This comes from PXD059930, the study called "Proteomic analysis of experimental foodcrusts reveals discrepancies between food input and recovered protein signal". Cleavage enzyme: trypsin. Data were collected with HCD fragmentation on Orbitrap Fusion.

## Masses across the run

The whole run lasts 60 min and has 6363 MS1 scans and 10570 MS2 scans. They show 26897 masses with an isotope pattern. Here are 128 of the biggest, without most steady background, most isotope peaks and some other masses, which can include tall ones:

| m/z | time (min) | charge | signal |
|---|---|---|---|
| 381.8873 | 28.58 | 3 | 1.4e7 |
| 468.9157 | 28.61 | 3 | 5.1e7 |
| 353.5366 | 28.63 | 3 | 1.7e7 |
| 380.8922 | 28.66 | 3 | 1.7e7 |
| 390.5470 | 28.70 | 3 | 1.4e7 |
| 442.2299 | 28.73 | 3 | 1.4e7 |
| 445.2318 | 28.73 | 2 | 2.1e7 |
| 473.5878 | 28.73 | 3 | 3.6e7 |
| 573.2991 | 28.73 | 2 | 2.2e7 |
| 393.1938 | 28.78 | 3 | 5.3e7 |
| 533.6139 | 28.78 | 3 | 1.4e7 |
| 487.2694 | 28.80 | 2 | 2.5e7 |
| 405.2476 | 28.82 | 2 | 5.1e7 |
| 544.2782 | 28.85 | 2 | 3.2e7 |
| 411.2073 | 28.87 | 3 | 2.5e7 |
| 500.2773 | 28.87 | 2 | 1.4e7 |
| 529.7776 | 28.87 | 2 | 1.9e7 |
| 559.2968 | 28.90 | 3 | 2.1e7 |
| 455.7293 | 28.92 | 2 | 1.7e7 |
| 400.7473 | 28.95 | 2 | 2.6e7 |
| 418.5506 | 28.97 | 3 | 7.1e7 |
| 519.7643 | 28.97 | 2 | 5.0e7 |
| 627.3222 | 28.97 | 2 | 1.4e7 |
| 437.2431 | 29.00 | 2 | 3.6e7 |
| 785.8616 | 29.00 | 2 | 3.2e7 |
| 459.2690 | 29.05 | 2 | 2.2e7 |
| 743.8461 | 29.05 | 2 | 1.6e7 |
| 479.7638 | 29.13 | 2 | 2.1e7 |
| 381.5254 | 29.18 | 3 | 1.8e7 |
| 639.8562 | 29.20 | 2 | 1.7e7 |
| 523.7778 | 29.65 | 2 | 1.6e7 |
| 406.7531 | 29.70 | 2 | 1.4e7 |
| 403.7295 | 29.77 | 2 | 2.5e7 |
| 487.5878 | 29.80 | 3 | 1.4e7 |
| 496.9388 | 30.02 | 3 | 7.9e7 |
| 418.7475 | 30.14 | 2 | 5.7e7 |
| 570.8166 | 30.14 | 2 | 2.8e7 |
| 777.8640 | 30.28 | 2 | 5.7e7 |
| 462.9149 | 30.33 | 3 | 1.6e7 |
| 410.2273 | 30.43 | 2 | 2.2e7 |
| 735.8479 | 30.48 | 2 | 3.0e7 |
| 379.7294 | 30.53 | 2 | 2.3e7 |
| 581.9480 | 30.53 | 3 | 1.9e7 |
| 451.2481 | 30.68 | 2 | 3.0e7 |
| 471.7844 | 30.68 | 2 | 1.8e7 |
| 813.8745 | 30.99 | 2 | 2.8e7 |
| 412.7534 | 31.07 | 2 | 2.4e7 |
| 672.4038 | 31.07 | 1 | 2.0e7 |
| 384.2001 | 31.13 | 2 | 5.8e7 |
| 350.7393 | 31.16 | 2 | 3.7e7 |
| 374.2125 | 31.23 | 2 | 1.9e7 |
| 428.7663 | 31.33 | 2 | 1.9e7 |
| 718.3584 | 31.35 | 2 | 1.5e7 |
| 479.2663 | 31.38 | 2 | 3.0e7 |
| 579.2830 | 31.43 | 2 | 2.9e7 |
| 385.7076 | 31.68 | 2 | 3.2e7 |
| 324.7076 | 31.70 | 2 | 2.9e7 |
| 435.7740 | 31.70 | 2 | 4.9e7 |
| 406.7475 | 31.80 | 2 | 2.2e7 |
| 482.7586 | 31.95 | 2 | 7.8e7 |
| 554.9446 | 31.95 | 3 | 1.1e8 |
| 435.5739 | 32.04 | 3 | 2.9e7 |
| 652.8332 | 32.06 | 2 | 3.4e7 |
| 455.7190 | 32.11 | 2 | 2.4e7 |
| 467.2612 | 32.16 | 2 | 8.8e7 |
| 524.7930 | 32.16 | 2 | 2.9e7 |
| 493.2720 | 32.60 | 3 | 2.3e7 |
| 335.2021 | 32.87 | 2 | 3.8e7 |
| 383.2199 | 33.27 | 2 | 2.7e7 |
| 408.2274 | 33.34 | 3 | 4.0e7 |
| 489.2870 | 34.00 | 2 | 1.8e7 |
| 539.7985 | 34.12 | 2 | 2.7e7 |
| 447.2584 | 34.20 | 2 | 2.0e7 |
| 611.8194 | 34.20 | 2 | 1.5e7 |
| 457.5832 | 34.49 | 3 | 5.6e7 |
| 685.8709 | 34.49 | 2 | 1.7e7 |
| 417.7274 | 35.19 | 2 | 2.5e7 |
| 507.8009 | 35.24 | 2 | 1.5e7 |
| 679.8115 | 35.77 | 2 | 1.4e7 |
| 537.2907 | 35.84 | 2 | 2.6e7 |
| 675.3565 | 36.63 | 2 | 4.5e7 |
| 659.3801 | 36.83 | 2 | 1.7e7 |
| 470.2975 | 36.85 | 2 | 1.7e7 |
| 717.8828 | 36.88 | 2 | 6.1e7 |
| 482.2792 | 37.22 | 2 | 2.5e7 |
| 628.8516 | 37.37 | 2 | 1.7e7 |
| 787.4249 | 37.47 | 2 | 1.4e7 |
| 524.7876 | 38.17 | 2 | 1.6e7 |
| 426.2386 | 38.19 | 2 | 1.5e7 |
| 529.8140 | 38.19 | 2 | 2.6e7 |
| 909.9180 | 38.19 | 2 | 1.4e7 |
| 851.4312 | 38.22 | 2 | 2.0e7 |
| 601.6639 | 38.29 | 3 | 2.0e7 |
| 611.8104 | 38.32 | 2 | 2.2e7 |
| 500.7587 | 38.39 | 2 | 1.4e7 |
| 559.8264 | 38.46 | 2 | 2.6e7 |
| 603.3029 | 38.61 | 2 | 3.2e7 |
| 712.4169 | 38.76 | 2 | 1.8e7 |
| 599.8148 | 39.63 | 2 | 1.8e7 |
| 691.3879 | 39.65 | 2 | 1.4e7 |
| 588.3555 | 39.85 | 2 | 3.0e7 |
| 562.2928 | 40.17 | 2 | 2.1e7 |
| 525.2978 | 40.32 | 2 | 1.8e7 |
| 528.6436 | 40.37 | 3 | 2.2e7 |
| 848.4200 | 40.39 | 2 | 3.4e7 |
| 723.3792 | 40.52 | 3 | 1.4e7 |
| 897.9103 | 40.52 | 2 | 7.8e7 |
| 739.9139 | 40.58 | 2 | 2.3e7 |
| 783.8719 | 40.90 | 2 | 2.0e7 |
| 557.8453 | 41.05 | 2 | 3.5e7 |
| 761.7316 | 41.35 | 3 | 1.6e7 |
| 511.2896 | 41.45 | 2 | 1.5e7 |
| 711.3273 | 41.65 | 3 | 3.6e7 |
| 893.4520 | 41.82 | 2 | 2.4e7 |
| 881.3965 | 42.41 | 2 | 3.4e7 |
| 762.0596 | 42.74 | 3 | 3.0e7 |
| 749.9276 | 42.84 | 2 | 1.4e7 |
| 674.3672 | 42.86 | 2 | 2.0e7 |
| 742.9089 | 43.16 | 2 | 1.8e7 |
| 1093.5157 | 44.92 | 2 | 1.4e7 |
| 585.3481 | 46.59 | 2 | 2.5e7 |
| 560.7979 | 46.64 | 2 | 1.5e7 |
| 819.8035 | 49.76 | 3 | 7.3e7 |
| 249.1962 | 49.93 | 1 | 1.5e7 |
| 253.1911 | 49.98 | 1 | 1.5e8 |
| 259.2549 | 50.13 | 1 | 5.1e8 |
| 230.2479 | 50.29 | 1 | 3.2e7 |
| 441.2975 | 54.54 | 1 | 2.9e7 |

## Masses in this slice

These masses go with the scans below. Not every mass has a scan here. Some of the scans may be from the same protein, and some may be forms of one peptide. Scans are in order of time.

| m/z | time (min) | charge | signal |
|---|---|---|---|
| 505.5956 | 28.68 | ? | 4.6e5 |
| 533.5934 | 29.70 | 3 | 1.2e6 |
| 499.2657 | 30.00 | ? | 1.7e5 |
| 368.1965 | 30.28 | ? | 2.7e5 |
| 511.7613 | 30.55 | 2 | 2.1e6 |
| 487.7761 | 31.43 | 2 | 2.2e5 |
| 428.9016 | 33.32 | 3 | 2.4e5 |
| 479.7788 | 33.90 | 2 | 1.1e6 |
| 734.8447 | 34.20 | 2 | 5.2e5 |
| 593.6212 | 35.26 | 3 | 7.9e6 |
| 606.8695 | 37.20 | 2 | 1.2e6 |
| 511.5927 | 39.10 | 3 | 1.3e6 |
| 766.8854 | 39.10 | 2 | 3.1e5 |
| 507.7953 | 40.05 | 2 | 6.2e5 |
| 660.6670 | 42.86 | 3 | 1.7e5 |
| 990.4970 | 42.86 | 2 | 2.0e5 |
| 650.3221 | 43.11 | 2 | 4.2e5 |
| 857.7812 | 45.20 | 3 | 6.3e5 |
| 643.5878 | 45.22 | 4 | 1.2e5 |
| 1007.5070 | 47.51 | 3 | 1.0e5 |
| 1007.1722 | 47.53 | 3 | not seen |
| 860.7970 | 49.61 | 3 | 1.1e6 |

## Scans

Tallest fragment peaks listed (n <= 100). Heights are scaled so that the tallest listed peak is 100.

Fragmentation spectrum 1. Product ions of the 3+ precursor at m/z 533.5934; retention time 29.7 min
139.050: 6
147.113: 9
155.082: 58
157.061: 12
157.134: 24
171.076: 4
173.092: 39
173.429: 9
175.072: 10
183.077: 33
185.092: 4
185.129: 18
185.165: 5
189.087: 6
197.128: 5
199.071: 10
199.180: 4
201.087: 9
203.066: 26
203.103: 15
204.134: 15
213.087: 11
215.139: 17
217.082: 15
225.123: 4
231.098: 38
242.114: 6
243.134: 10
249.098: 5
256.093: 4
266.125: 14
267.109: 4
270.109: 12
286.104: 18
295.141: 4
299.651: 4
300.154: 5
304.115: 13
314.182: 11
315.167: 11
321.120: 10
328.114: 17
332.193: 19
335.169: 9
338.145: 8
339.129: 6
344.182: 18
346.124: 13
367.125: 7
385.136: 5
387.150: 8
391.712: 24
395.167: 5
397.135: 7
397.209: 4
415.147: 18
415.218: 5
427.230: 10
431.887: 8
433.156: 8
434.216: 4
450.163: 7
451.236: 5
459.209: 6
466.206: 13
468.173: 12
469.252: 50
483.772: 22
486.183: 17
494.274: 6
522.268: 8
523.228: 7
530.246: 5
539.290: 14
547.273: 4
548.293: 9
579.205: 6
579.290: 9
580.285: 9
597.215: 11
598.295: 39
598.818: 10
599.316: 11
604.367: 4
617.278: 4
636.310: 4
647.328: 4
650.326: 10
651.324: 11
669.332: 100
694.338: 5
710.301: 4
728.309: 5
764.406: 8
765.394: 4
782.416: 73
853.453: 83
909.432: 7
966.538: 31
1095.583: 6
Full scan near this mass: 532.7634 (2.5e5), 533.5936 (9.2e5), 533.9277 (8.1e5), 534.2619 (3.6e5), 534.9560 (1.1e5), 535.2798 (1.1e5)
First choice: EASDTELALAEHQGK (almost certain, 99%)
From: NAD(P)H dehydrogenase (quinone) (BVRB_011380, A0A0J8B5L8)
Fragment matches: {"147.113": "y1", "204.134": "y2", "332.193": "y3", "469.252": "y4", "598.295": "y5", "299.651": "y5++", "669.332": "y6", "335.169": "y6++", "782.416": "y7", "391.712": "y7++", "853.453": "y8", "427.230": "y8++", "966.538": "y9", "483.772": "y9++", "1095.583": "y10", "548.293": "y10++", "598.818": "y11++", "201.087": "b2", "314.182": "y3-H2O", "315.167": "y3-NH3", "580.285": "y5-H2O", "651.324": "y6-H2O", "764.406": "y7-H2O", "765.394": "y7-NH3", "539.290": "y10-H2O++", "647.328": "y12-H2O++", "183.077": "b2-H2O", "270.109": "b3-H2O", "385.136": "b4-H2O", "486.183": "b5-H2O", "728.309": "b7-H2O", "173.092": "a2", "157.134": "int(LA-CO)", "175.072": "int(SD-CO)", "185.129": "int(LA)", "189.087": "int(DT-CO)", "199.071": "int(DT-H2O)", "203.066": "int(SD)", "203.103": "int(TE-CO)", "213.087": "int(TE-H2O)", "215.139": "int(EL-CO)", "217.082": "int(DT)", "225.123": "int(EL-H2O)", "231.098": "int(TE)", "243.134": "int(EL)", "249.098": "int(EH-H2O)", "266.125": "int(HQ)", "267.109": "int(EH)", "286.104": "int(SDT-H2O)", "304.115": "int(SDT)", "328.114": "int(DTE-H2O)", "338.145": "int(AEH)", "344.182": "int(TEL)", "346.124": "int(DTE)", "395.167": "int(EHQ)", "415.218": "int(TELA)", "433.156": "int(SDTE)", "459.209": "int(DTEL)", "466.206": "int(AEHQ)", "599.316": "y11++ 13C"}

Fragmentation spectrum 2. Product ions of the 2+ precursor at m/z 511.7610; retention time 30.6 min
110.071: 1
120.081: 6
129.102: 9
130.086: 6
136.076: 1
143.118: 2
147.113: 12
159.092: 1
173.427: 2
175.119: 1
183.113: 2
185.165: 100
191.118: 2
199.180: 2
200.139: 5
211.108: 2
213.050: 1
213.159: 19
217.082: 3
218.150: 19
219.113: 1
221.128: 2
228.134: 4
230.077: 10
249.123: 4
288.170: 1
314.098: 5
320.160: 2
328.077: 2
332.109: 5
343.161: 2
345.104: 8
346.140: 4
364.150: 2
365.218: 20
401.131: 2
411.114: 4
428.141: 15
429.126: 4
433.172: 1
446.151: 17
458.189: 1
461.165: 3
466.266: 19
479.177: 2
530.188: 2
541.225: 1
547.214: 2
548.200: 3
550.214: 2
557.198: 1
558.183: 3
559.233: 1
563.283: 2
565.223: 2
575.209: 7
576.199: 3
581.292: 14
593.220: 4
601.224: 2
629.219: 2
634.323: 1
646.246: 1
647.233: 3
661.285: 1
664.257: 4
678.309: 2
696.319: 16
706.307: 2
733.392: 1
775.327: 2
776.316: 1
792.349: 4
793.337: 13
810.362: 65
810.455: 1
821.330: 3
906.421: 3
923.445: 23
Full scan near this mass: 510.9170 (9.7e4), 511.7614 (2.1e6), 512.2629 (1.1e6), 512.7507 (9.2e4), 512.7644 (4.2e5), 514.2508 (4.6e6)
First choice: VLNDDTFAK (almost certain, 99%)
From: D-3-phosphoglycerate dehydrogenase (BvPGDHb, A0A1Z4EAX4)
Fragment matches: {"147.113": "y1", "218.150": "y2", "365.218": "y3", "466.266": "y4", "581.292": "y5", "696.319": "y6", "810.362": "y7", "923.445": "y8", "213.159": "b2", "129.102": "y1-H2O", "130.086": "y1-NH3", "200.139": "y2-H2O", "563.283": "y5-H2O", "678.309": "y6-H2O", "792.349": "y7-H2O", "793.337": "y7-NH3", "906.421": "y8-NH3", "185.165": "a2", "191.118": "int(FA-CO)", "217.082": "int(DT)", "219.113": "int(FA)", "221.128": "int(TF-CO)", "228.134": "int(LN)", "230.077": "int(ND)", "249.123": "int(TF)", "314.098": "int(DDT-H2O)", "320.160": "int(TFA)", "332.109": "int(DDT)", "343.161": "int(LND)", "345.104": "int(NDD)", "346.140": "int(DTF-H2O)", "364.150": "int(DTF)", "446.151": "int(NDDT)", "458.189": "int(LNDD)", "479.177": "int(DDTF)", "120.081": "Imm-F"}

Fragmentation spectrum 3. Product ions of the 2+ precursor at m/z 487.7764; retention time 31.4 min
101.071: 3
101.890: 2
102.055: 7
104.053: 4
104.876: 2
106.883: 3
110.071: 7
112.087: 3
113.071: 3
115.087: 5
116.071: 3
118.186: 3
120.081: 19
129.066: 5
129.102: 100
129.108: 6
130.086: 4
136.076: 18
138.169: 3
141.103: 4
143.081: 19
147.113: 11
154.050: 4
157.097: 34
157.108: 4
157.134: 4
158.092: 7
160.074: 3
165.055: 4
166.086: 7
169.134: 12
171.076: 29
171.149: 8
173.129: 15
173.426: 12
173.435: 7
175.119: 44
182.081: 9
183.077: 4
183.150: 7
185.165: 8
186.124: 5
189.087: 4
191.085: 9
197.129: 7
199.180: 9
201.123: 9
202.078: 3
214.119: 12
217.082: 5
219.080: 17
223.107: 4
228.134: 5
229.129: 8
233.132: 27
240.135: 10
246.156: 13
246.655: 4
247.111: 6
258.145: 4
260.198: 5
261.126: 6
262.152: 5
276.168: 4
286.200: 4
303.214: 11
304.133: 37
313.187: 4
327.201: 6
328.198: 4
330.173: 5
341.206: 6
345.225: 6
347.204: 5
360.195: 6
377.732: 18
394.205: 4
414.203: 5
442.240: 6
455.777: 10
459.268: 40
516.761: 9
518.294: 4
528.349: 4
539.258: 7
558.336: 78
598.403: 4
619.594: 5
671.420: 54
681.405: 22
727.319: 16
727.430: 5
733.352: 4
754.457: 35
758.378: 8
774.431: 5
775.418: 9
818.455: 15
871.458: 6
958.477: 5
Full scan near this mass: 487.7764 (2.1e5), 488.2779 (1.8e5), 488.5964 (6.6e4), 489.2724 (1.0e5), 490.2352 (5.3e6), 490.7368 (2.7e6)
First choice: GVM[Oxidation]IVNVAR (almost certain, 99%)
From: D-3-phosphoglycerate dehydrogenase (BvPGDHb, A0A1Z4EAX4)
Fragment matches: {"175.119": "y1", "246.156": "y2", "345.225": "y3", "459.268": "y4", "558.336": "y5", "671.420": "y6", "818.455": "y7", "157.097": "b2", "304.133": "b3", "157.108": "y1-H2O", "158.092": "y1-NH3", "229.129": "y2-NH3", "328.198": "y3-NH3", "442.240": "y4-NH3", "754.457": "y7-CH4SO", "240.135": "b3-CH4SO", "129.102": "a2", "455.777": "parent-CH4SO++", "186.124": "int(VN-CO)", "214.119": "int(VN)", "233.132": "int(M[Oxidation]I-CO)", "247.111": "int(VM[Oxidation])", "261.126": "int(M[Oxidation]I)", "313.187": "int(VNV)", "327.201": "int(IVN)", "360.195": "int(VM[Oxidation]I)", "104.053": "Imm-M", "112.087": "Imm-R-NH3"}

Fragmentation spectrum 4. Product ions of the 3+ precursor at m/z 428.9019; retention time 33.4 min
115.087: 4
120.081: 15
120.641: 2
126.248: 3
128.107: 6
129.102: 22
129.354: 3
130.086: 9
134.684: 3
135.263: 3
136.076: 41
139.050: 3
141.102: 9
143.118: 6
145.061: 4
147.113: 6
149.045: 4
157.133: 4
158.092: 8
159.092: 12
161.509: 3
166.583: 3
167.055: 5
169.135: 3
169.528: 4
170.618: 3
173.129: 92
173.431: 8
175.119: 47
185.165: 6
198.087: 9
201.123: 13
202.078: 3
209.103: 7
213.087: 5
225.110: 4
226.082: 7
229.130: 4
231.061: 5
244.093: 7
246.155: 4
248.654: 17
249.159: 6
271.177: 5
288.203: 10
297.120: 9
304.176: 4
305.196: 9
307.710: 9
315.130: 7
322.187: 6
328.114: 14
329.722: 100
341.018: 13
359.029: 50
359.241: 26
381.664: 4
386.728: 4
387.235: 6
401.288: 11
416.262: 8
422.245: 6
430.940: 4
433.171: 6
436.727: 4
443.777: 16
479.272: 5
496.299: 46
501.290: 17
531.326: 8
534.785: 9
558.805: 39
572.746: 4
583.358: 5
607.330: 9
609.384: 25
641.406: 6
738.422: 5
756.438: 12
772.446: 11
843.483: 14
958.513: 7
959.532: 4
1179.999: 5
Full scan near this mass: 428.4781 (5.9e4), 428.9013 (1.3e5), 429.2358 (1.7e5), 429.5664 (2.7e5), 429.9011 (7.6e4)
First choice: APDDLDTRLLR (almost certain, 99%)
From: D-3-phosphoglycerate dehydrogenase (BvPGDHb, A0A1Z4EAX4)
Fragment matches: {"175.119": "y1", "288.203": "y2", "401.288": "y3", "329.722": "y5++", "387.235": "y6++", "443.777": "y7++", "501.290": "y8++", "558.805": "y9++", "607.330": "y10++", "158.092": "y1-NH3", "271.177": "y2-NH3", "641.406": "y5-NH3", "756.438": "y6-NH3", "141.102": "a2", "328.114": "int(PDD)"}
Looks chimeric with: SIQDAYIHAIR/3 at m/z 429.57, with b2 201.123, y3 359.241, y4 496.299, y5 609.384, y6 772.446, y7 843.483, y8 958.513

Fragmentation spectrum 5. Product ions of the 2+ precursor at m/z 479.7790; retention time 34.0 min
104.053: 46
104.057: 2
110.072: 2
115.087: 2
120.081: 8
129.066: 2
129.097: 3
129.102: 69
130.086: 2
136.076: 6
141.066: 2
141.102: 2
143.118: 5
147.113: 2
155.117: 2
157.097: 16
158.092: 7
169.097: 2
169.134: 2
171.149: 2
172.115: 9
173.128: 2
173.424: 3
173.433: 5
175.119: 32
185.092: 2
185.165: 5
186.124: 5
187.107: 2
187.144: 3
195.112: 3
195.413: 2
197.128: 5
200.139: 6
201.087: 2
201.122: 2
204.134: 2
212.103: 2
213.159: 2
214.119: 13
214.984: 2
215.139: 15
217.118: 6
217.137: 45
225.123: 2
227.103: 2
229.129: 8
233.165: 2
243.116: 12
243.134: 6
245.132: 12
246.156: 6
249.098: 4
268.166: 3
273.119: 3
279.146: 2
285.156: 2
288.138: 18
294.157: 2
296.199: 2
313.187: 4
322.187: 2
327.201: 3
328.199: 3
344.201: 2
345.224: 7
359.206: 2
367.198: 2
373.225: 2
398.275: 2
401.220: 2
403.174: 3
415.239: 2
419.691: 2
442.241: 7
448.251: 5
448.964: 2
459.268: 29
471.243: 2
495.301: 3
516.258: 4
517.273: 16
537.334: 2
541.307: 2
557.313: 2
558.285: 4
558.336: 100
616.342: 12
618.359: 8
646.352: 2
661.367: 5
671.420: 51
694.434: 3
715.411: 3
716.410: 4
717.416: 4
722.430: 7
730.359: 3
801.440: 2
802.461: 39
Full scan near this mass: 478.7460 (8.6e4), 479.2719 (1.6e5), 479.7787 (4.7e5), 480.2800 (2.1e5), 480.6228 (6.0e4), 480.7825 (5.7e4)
Compared with scan 3, the neutral mass is about 15.99 Da lighter. Recurring here: scan 3's b2, y1, y2, y3, y4, y5 and y6. Shifted by that mass: that scan's b3 to 288.138, y7 to 802.461.
First choice: GVMIVNVAR (almost certain, 99%)
From: D-3-phosphoglycerate dehydrogenase (BvPGDHb, A0A1Z4EAX4)
Fragment matches: {"175.119": "y1", "246.156": "y2", "345.224": "y3", "459.268": "y4", "558.336": "y5", "671.420": "y6", "802.461": "y7", "157.097": "b2", "288.138": "b3", "401.220": "b4", "158.092": "y1-NH3", "229.129": "y2-NH3", "328.199": "y3-NH3", "442.241": "y4-NH3", "541.307": "y5-NH3", "129.102": "a2", "373.225": "a4", "185.165": "int(IV-CO)", "186.124": "int(VN-CO)", "213.159": "int(IV)", "214.119": "int(VN)", "217.137": "int(MI-CO)", "245.132": "int(MI)", "285.156": "int(NVA)", "313.187": "int(VNV)", "327.201": "int(IVN)", "344.201": "int(VMI)", "104.053": "Imm-M"}

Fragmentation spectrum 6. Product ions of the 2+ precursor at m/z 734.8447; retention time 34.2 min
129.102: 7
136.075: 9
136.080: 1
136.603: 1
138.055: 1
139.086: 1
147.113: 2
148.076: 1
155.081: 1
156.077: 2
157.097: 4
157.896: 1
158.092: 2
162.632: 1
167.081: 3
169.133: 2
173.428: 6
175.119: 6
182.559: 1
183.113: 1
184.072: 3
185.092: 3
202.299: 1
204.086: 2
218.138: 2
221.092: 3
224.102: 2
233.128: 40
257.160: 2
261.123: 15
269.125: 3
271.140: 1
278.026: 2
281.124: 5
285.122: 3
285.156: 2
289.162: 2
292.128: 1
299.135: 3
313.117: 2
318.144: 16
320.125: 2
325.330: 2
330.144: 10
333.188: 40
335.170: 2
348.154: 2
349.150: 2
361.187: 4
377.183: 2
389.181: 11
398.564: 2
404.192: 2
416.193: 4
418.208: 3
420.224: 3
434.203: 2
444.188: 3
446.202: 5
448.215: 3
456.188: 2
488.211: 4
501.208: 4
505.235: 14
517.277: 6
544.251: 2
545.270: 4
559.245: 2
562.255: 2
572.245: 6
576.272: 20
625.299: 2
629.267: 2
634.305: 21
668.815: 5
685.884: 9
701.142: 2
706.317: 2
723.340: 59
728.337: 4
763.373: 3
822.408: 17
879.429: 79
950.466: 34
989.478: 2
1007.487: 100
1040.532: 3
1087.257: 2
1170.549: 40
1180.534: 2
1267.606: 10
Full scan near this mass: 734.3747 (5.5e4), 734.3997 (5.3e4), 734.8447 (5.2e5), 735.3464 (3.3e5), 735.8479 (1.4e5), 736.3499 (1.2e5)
First choice: GGSPYGAGVFAGDGTR (almost certain, 99%)
From: NAD(P)H dehydrogenase (quinone) (BVRB_011380, A0A0J8B5L8)
Fragment matches: {"175.119": "y1", "333.188": "y3", "448.215": "y4", "505.235": "y5", "576.272": "y6", "723.340": "y7", "822.408": "y8", "879.429": "y9", "950.466": "y10", "1007.487": "y11", "1170.549": "y12", "1267.606": "y13", "634.305": "y13++", "299.135": "b4", "158.092": "y1-NH3", "488.211": "y5-NH3", "559.245": "y6-NH3", "706.317": "y7-NH3", "989.478": "y11-H2O", "625.299": "y13-H2O++", "668.815": "y14-H2O++", "184.072": "b3-H2O", "281.124": "b4-H2O", "444.188": "b5-H2O", "501.208": "b6-H2O", "572.245": "b7-H2O", "629.267": "b8-H2O", "728.337": "b9-H2O", "271.140": "a4", "129.102": "int(GV-CO)", "157.097": "int(GV)", "167.081": "int(SP-H2O)", "185.092": "int(SP)", "221.092": "int(YG)", "233.128": "int(PY-CO)", "261.123": "int(PY)", "285.156": "int(GAGV)", "292.128": "int(YGA)", "318.144": "int(PYG)", "330.144": "int(SPY-H2O)", "348.154": "int(SPY)", "349.150": "int(YGAG)", "389.181": "int(PYGA)", "446.202": "int(PYGAG)", "545.270": "int(PYGAGV)", "136.075": "Imm-Y"}

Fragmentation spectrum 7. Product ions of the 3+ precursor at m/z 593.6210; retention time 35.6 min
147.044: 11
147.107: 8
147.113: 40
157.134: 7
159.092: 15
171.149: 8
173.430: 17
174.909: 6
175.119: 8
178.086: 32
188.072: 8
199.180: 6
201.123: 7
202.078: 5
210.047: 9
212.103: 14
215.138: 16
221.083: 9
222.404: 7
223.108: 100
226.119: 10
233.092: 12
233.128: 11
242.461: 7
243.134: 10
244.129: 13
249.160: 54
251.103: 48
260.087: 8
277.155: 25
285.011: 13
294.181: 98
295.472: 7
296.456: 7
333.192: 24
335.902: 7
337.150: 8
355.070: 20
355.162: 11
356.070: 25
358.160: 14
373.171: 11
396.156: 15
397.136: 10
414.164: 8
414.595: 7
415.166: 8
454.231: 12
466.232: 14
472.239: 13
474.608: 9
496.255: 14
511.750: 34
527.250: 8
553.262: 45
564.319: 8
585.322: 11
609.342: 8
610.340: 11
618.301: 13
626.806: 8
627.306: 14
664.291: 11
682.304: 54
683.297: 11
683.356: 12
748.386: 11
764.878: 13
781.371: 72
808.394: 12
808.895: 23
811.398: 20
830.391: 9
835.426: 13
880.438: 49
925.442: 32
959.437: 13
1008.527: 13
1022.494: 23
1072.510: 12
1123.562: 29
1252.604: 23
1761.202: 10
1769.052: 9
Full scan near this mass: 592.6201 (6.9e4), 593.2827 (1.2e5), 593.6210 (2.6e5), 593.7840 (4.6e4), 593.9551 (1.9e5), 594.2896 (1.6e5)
First choice: no reliable match

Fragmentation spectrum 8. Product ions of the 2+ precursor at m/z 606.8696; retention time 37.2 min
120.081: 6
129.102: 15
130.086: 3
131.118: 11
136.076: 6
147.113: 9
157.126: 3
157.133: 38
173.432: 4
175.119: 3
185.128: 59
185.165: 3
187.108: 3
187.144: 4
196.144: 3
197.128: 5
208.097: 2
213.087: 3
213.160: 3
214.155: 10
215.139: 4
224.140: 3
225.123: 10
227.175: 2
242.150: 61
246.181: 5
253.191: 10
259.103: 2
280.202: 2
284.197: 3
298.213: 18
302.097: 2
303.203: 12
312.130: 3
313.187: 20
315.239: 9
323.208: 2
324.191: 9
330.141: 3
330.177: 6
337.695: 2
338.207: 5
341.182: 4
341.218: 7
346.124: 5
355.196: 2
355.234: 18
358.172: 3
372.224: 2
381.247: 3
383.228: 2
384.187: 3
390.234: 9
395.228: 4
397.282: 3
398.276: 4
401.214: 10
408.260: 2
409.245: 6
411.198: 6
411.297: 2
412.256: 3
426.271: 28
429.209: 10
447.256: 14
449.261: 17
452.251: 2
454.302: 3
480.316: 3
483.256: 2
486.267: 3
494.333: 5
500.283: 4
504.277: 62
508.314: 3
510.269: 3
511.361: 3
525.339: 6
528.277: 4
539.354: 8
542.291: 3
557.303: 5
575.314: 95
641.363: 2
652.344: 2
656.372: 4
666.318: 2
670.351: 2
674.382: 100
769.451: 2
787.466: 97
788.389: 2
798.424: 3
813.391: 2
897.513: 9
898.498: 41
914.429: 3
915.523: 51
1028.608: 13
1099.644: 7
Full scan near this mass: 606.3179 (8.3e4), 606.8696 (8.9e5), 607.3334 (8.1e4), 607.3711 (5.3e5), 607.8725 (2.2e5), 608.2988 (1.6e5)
First choice: LAIQLVAGGSGVK (almost certain, 99%)
From: D-3-phosphoglycerate dehydrogenase (BvPGDHb, A0A1Z4EAX4)
Fragment matches: {"147.113": "y1", "246.181": "y2", "303.203": "y3", "390.234": "y4", "447.256": "y5", "504.277": "y6", "575.314": "y7", "674.382": "y8", "337.695": "y8++", "787.466": "y9", "915.523": "y10", "1028.608": "y11", "1099.644": "y12", "185.128": "b2", "298.213": "b3", "426.271": "b4", "539.354": "b5", "129.102": "y1-H2O", "130.086": "y1-NH3", "372.224": "y4-H2O", "486.267": "y6-H2O", "557.303": "y7-H2O", "656.372": "y8-H2O", "769.451": "y9-H2O", "897.513": "y10-H2O", "898.498": "y10-NH3", "449.261": "y10-H2O++", "280.202": "b3-H2O", "408.260": "b4-H2O", "409.245": "b4-NH3", "157.133": "a2", "398.276": "a4", "511.361": "a5", "185.165": "int(LV-CO)", "213.160": "int(LV)", "214.155": "int(IQ-CO)", "242.150": "int(IQ)", "259.103": "int(GGSG)", "284.197": "int(LVA)", "313.187": "int(AIQ)", "341.218": "int(QLV)", "355.234": "int(IQL)", "412.256": "int(QLVA)", "454.302": "int(IQLV)"}

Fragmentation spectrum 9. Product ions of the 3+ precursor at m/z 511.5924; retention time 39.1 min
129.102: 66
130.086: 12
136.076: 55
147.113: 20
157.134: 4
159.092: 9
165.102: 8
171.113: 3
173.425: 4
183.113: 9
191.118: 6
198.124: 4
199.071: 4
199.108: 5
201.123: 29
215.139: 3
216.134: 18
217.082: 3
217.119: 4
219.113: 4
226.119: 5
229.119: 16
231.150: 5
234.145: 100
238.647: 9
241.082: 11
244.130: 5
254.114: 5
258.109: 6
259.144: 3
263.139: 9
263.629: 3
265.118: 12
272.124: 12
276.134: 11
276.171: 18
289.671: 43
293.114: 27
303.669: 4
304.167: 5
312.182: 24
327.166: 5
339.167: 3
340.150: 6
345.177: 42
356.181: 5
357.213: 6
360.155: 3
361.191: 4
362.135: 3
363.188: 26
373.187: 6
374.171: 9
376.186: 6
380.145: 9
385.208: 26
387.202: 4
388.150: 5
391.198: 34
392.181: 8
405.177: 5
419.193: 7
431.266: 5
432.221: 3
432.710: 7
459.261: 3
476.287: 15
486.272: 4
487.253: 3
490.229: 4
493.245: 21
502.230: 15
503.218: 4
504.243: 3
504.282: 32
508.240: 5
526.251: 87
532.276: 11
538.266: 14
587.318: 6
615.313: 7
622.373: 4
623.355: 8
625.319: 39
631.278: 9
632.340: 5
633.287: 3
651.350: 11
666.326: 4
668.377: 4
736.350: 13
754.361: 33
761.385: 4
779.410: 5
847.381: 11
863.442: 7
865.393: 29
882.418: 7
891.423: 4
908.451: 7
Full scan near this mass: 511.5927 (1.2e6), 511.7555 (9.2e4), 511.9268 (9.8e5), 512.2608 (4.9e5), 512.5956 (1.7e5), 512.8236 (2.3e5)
First choice: FKDIFQEVYESK (almost certain, 99%)
Fragment matches: {"147.113": "y1", "234.145": "y2", "363.188": "y3", "526.251": "y4", "263.629": "y4++", "625.319": "y5", "754.361": "y6", "882.418": "y7", "276.171": "b2", "391.198": "b3", "504.282": "b4", "651.350": "b5", "779.410": "b6", "908.451": "b7", "129.102": "y1-H2O", "130.086": "y1-NH3", "216.134": "y2-H2O", "217.119": "y2-NH3", "345.177": "y3-H2O", "508.240": "y4-H2O", "736.350": "y6-H2O", "865.393": "y7-NH3", "432.710": "y7-H2O++", "259.144": "b2-NH3", "373.187": "b3-H2O", "374.171": "b3-NH3", "486.272": "b4-H2O", "487.253": "b4-NH3", "244.130": "b4-NH3++", "891.423": "b7-NH3", "476.287": "a4", "623.355": "a5", "199.071": "int(ES-H2O)", "201.123": "int(DI-CO)", "217.082": "int(ES)", "229.119": "int(DI)", "258.109": "int(QE)", "263.139": "int(VY)", "265.118": "int(YE-CO)", "276.134": "int(FQ)", "293.114": "int(YE)", "357.213": "int(KDI)", "362.135": "int(YES-H2O)", "376.186": "int(DIF)", "380.145": "int(YES)", "392.181": "int(EVY)", "405.177": "int(FQE)", "504.243": "int(DIFQ)", "136.076": "Imm-Y"}

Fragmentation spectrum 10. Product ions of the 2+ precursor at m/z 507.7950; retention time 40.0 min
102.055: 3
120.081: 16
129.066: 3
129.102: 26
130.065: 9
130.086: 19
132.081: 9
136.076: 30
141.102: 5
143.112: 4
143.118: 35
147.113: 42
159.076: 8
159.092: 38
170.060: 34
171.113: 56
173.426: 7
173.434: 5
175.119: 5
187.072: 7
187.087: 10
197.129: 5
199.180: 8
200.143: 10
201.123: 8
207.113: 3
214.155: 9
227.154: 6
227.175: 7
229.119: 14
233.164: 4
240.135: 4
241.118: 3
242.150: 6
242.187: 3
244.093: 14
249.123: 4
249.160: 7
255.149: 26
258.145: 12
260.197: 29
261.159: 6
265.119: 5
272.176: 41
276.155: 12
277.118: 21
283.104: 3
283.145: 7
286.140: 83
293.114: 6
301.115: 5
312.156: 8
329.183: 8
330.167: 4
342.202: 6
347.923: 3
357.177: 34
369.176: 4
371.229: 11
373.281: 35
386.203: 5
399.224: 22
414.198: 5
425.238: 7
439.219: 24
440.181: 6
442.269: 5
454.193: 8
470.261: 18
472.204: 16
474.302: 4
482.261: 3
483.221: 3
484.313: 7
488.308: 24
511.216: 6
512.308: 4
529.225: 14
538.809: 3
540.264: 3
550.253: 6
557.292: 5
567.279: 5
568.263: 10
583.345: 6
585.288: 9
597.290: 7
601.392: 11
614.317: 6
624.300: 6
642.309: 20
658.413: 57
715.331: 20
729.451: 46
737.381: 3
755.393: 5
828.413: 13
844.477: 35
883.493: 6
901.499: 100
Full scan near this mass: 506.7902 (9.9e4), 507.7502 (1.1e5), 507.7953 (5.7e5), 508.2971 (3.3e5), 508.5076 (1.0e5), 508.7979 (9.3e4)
First choice: LGDAGLDLLK (almost certain, 99%)
From: D-3-phosphoglycerate dehydrogenase (BvPGDHb, A0A1Z4EAX4)
Fragment matches: {"147.113": "y1", "260.197": "y2", "373.281": "y3", "488.308": "y4", "601.392": "y5", "658.413": "y6", "729.451": "y7", "844.477": "y8", "901.499": "y9", "171.113": "b2", "286.140": "b3", "357.177": "b4", "414.198": "b5", "642.309": "b7", "755.393": "b8", "129.102": "y1-H2O", "130.086": "y1-NH3", "242.187": "y2-H2O", "883.493": "y9-H2O", "624.300": "b7-H2O", "737.381": "b8-H2O", "143.118": "a2", "258.145": "a3", "329.183": "a4", "386.203": "a5", "614.317": "a7", "129.066": "int(AG)", "159.076": "int(DA-CO)", "187.072": "int(DA)", "199.180": "int(LL-CO)", "201.123": "int(LD-CO)", "227.175": "int(LL)", "229.119": "int(LD)", "242.150": "int(AGL)", "244.093": "int(GDA)", "301.115": "int(GDAG)", "342.202": "int(LDL)", "399.224": "int(GLDL)"}

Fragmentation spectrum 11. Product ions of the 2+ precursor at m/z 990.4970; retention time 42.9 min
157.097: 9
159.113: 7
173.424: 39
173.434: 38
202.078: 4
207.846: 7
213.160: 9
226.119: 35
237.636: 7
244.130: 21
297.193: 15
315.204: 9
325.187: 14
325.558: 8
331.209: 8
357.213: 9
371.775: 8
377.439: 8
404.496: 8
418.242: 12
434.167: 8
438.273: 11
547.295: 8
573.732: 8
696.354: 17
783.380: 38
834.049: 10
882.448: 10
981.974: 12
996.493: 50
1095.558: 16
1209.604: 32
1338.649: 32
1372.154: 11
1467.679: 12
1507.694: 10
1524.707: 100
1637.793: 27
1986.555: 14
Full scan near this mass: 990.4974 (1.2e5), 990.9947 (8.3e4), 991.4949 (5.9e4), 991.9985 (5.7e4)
First choice: VGSVLGEENVNVSFMSVGR (almost certain, 99%)
From: D-3-phosphoglycerate dehydrogenase (BvPGDHb, A0A1Z4EAX4)
Fragment matches: {"331.209": "y3", "418.242": "y4", "696.354": "y6", "783.380": "y7", "882.448": "y8", "996.493": "y9", "1095.558": "y10", "1209.604": "y11", "1338.649": "y12", "1467.679": "y13", "1524.707": "y14", "1637.793": "y15", "157.097": "b2", "244.130": "b3", "1507.694": "y14-NH3", "226.119": "b3-H2O", "325.187": "b4-H2O", "438.273": "b5-H2O", "981.974": "parent-NH3++", "213.160": "int(VL)", "357.213": "int(GSVL)"}

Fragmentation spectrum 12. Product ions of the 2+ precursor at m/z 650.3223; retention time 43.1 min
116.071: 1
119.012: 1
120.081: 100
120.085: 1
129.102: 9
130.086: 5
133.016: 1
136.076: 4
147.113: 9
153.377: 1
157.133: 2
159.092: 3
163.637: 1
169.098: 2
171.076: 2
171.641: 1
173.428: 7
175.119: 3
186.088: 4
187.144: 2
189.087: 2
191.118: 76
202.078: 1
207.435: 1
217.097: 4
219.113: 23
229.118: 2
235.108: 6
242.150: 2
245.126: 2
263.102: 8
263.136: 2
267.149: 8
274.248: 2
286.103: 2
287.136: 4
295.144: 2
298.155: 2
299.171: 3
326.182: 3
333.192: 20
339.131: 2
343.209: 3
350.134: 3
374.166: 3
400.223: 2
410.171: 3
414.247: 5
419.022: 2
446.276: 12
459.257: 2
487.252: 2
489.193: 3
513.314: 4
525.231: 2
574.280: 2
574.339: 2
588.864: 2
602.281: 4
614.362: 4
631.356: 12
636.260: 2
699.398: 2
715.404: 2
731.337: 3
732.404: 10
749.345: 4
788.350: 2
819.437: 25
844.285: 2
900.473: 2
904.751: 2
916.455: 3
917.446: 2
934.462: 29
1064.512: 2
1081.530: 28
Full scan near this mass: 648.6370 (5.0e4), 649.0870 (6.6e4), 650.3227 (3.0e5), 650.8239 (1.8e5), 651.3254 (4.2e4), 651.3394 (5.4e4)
First choice: AFFDSTGQLWK (almost certain, 99%)
From: NAD(P)H dehydrogenase (quinone) (BVRB_011380, A0A0J8B5L8)
Fragment matches: {"147.113": "y1", "333.192": "y2", "446.276": "y3", "574.339": "y4", "631.356": "y5", "732.404": "y6", "819.437": "y7", "934.462": "y8", "1081.530": "y9", "219.113": "b2", "129.102": "y1-H2O", "130.086": "y1-NH3", "916.455": "y8-H2O", "1064.512": "y9-NH3", "191.118": "a2", "171.076": "int(ST-H2O)", "186.088": "int(GQ)", "189.087": "int(ST)", "235.108": "int(FD-CO)", "242.150": "int(QL)", "263.102": "int(FD)", "267.149": "int(FF-CO)", "287.136": "int(TGQ)", "295.144": "int(FF)", "299.171": "int(GQL)", "350.134": "int(FDS)", "374.166": "int(STGQ)", "410.171": "int(FFD)", "120.081": "Imm-F", "159.092": "Imm-W"}

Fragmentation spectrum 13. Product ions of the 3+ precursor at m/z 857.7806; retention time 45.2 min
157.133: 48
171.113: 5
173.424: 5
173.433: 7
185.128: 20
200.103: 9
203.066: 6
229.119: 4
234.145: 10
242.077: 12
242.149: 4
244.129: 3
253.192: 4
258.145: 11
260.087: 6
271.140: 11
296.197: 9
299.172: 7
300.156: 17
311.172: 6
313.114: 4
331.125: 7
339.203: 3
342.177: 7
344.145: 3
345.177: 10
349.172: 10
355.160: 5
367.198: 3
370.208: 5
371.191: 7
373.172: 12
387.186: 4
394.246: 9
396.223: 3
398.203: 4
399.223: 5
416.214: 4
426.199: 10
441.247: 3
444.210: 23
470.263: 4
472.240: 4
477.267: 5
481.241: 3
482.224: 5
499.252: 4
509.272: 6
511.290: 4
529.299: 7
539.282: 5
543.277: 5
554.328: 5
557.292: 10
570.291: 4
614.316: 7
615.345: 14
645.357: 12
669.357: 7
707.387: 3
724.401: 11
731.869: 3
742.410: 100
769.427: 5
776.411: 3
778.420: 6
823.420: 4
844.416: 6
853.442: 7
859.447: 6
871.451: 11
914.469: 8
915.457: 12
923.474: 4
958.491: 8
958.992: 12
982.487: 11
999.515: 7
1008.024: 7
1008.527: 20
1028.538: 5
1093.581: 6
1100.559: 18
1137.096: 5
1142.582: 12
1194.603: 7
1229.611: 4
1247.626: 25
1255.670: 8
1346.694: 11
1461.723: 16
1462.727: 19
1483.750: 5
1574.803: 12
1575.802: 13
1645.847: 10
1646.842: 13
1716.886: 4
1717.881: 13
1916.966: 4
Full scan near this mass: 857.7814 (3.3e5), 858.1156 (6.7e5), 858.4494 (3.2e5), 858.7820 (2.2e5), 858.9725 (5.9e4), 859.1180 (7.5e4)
First choice: ALDSGIVAQAALDVFTQEPPAKDSK (almost certain, 99%)
From: D-3-phosphoglycerate dehydrogenase (BvPGDHb, A0A1Z4EAX4)
Fragment matches: {"234.145": "y2", "349.172": "y3", "477.267": "y4", "645.357": "y6", "742.410": "y7", "871.451": "y8", "999.515": "y9", "1100.559": "y10", "1247.626": "y11", "1346.694": "y12", "1461.723": "y13", "1574.803": "y14", "1645.847": "y15", "823.420": "y15++", "1716.886": "y16", "958.491": "y18++", "1008.024": "y19++", "185.128": "b2", "300.156": "b3", "387.186": "b4", "444.210": "b5", "557.292": "b6", "724.401": "y7-H2O", "853.442": "y8-H2O", "982.487": "y9-NH3", "1229.611": "y11-H2O", "426.199": "b5-H2O", "539.282": "b6-H2O", "1093.581": "b12-NH3", "157.133": "a2", "416.214": "a5", "529.299": "a6", "171.113": "int(GI)", "200.103": "int(AQ)", "203.066": "int(DS)", "229.119": "int(LD)", "242.077": "int(DSG-H2O)", "244.129": "int(KD)", "258.145": "int(SGI)", "260.087": "int(DSG)", "271.140": "int(AQA)", "299.172": "int(VAQ)", "342.177": "int(AQAA)", "355.160": "int(QEP)", "370.208": "int(VAQA)", "371.191": "int(AALD)", "373.172": "int(LDSG)", "394.246": "int(PPAK)", "399.223": "int(ALDV)", "499.252": "int(PAKDS)", "509.272": "int(PPAKD)", "958.992": "y18++ 13C", "1462.727": "y13 13C", "1575.802": "y14 13C", "1646.842": "y15 13C"}
Looks chimeric with: VTLFLNLANDPTIER/2 at m/z 858.47, with y5 615.345, y7 844.416, y8 915.457, y9 1028.538, y10 1142.582, y11 1255.670

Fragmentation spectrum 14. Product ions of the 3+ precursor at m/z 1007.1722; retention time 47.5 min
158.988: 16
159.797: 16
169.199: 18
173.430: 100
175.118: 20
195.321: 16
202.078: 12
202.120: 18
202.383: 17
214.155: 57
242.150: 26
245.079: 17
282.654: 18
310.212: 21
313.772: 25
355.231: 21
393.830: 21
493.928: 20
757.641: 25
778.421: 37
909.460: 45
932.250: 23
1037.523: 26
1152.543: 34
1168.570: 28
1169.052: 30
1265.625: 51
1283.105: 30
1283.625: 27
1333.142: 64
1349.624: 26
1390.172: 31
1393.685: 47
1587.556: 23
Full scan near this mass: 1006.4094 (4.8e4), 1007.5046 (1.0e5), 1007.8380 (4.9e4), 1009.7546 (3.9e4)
First choice: QLITDLEEVDEVNKQLDQMGYNIGVR (highly likely, 90%)
From: Trafficking protein particle complex subunit (BVRB_5g122960, A0A0J8BAA8)
Fragment matches: {"175.118": "y1", "778.421": "y7", "909.460": "y8", "1037.523": "y9", "1152.543": "y10", "1265.625": "y11", "1393.685": "y12", "1168.570": "y20++", "1333.142": "y23++", "242.150": "b2", "355.231": "b3", "214.155": "a2", "245.079": "int(DE)"}

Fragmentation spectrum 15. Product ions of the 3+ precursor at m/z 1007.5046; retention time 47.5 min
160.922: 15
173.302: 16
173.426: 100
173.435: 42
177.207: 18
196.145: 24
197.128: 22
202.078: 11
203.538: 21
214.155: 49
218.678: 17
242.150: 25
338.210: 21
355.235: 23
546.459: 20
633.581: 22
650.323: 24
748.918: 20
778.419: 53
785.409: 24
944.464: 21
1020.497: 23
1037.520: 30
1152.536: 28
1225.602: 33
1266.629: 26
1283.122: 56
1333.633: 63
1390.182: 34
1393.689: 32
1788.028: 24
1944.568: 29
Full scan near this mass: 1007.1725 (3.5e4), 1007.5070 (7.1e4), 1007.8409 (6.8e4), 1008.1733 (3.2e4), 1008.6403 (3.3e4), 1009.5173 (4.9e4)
Against scan 14, this peptide measures about 1.00 Da heavier. The peaks in common include scan 14's b2, b3, y7, y9, y10 and y12. Shifted by that mass, divided by the ion's charge: scan 14's y23++ to 1333.633.
First choice: QLITDLEEVDEVN[Deamidated]KQLDQMGYNIGVR (more likely than not, 70%)
From: Trafficking protein particle complex subunit (BVRB_5g122960, A0A0J8BAA8), if the peptide is right
Fragment matches: {"778.419": "y7", "1037.520": "y9", "1152.536": "y10", "1393.689": "y12", "1225.602": "y21++", "1283.122": "y22++", "1333.633": "y23++", "1390.182": "y24++", "242.150": "b2", "355.235": "b3", "1020.497": "y9-NH3", "338.210": "b3-NH3", "214.155": "a2"}

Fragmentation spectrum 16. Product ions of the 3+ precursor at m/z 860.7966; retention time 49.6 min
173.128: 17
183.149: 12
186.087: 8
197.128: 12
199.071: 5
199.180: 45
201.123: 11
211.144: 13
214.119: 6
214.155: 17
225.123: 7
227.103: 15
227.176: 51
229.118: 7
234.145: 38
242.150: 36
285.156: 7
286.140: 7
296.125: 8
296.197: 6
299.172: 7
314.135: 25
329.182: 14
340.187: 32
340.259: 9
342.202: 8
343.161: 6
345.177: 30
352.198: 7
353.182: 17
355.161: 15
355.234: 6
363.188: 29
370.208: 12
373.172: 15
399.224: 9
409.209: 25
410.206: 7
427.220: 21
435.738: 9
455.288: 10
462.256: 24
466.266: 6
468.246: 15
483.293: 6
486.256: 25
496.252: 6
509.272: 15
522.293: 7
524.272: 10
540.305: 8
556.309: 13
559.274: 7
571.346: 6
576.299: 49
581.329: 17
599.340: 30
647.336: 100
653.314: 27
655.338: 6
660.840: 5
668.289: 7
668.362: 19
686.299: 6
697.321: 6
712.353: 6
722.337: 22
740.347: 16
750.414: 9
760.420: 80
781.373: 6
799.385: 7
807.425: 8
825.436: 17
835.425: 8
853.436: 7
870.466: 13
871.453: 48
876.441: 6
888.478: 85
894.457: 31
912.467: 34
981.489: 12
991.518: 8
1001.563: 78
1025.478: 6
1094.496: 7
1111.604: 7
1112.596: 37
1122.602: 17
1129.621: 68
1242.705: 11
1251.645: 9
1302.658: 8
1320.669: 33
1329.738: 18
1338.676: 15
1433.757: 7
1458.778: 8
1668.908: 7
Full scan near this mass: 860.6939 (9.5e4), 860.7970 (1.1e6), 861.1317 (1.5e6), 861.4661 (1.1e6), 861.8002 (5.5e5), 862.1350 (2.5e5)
First choice: ILLDGSPESPLESIQIQIANVESK (almost certain, 99%)
From: D-3-phosphoglycerate dehydrogenase (BvPGDHb, A0A1Z4EAX4)
Fragment matches: {"234.145": "y2", "363.188": "y3", "462.256": "y4", "576.299": "y5", "647.336": "y6", "760.420": "y7", "888.478": "y8", "1001.563": "y9", "1129.621": "y10", "1242.705": "y11", "1329.738": "y12", "1458.778": "y13", "1668.908": "y15", "991.518": "y18++", "227.176": "b2", "340.259": "b3", "455.288": "b4", "599.340": "b6", "825.436": "b8", "912.467": "b9", "1122.602": "b11", "1251.645": "b12", "1338.676": "b13", "345.177": "y3-H2O", "559.274": "y5-NH3", "870.466": "y8-H2O", "871.453": "y8-NH3", "435.738": "y8-H2O++", "1111.604": "y10-H2O", "1112.596": "y10-NH3", "556.309": "y10-H2O++", "581.329": "b6-H2O", "807.425": "b8-H2O", "894.457": "b9-H2O", "1320.669": "b13-H2O", "1433.757": "b14-H2O", "199.180": "a2", "571.346": "a6", "173.128": "int(SI-CO)", "183.149": "int(PL-CO)", "186.087": "int(AN)", "201.123": "int(SI)", "211.144": "int(PL)", "214.119": "int(NV)", "214.155": "int(IQ-CO)", "227.103": "int(PE)", "229.118": "int(LD)", "242.150": "int(IQ)", "285.156": "int(ANV)", "286.140": "int(LDG)", "296.125": "int(SPE-H2O)", "299.172": "int(IAN)", "314.135": "int(SPE)", "329.182": "int(SIQ)", "340.187": "int(PLE)", "342.202": "int(LLD)", "343.161": "int(NVE)", "355.234": "int(IQI)", "370.208": "int(QIQ)", "373.172": "int(LDGS)", "399.224": "int(LLDG)", "427.220": "int(ESPL)", "483.293": "int(IQIQ)", "524.272": "int(PESPL)", "540.305": "int(PLESI)", "653.314": "int(PESPLE)", "668.362": "int(PLESIQ)"}

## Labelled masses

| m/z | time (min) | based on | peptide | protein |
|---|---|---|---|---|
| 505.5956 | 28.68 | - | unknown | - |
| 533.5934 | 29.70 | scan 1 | EASDTELALAEHQGK | NAD(P)H dehydrogenase (quinone) (A0A0J8B5L8) |
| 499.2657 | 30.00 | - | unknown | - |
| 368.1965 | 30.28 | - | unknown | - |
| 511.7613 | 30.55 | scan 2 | VLNDDTFAK | BvPGDHb |
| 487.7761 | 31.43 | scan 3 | GVM[Oxidation]IVNVAR | BvPGDHb |
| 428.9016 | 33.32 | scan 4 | APDDLDTRLLR | BvPGDHb |
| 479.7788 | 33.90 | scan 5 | GVMIVNVAR | BvPGDHb |
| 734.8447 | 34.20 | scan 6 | GGSPYGAGVFAGDGTR | NAD(P)H dehydrogenase (quinone) (A0A0J8B5L8) |
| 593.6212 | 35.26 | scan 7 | unknown | - |
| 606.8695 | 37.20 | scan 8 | LAIQLVAGGSGVK | BvPGDHb |
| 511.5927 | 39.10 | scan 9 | FKDIFQEVYESK | - |
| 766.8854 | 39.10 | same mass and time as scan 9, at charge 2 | FKDIFQEVYESK | - |
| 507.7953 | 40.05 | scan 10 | LGDAGLDLLK | BvPGDHb |
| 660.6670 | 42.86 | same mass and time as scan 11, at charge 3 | VGSVLGEENVNVSFMSVGR | BvPGDHb |
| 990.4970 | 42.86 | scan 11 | VGSVLGEENVNVSFMSVGR | BvPGDHb |
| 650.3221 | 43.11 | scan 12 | AFFDSTGQLWK | NAD(P)H dehydrogenase (quinone) (A0A0J8B5L8) |
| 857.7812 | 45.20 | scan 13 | ALDSGIVAQAALDVFTQEPPAKDSK | BvPGDHb |
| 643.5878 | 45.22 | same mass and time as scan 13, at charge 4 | ALDSGIVAQAALDVFTQEPPAKDSK | BvPGDHb |
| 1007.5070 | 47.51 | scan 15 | QLITDLEEVDEVN[Deamidated]KQLDQMGYNIGVR (uncertain) | Trafficking protein particle complex subunit (A0A0J8BAA8), if the peptide is right |
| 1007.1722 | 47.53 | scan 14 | QLITDLEEVDEVNKQLDQMGYNIGVR | Trafficking protein particle complex subunit (A0A0J8BAA8) |
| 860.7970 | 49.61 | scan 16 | ILLDGSPESPLESIQIQIANVESK | BvPGDHb |

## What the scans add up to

- Scans 1, 6 and 12: 3 peptides of NAD(P)H dehydrogenase (quinone) (BVRB_011380, A0A0J8B5L8). These scans cover residues 153-163 and 222-252 of its 264 residues.
- Scans 2, 3, 4, 5, 8, 10, 11, 13 and 16: 8 peptides of D-3-phosphoglycerate dehydrogenase (BvPGDHb, A0A1Z4EAX4). These scans cover residues 89-98, 290-298, 302-310, 322-346, 417-429, 440-450, 487-510 and 565-583 of its 622 residues.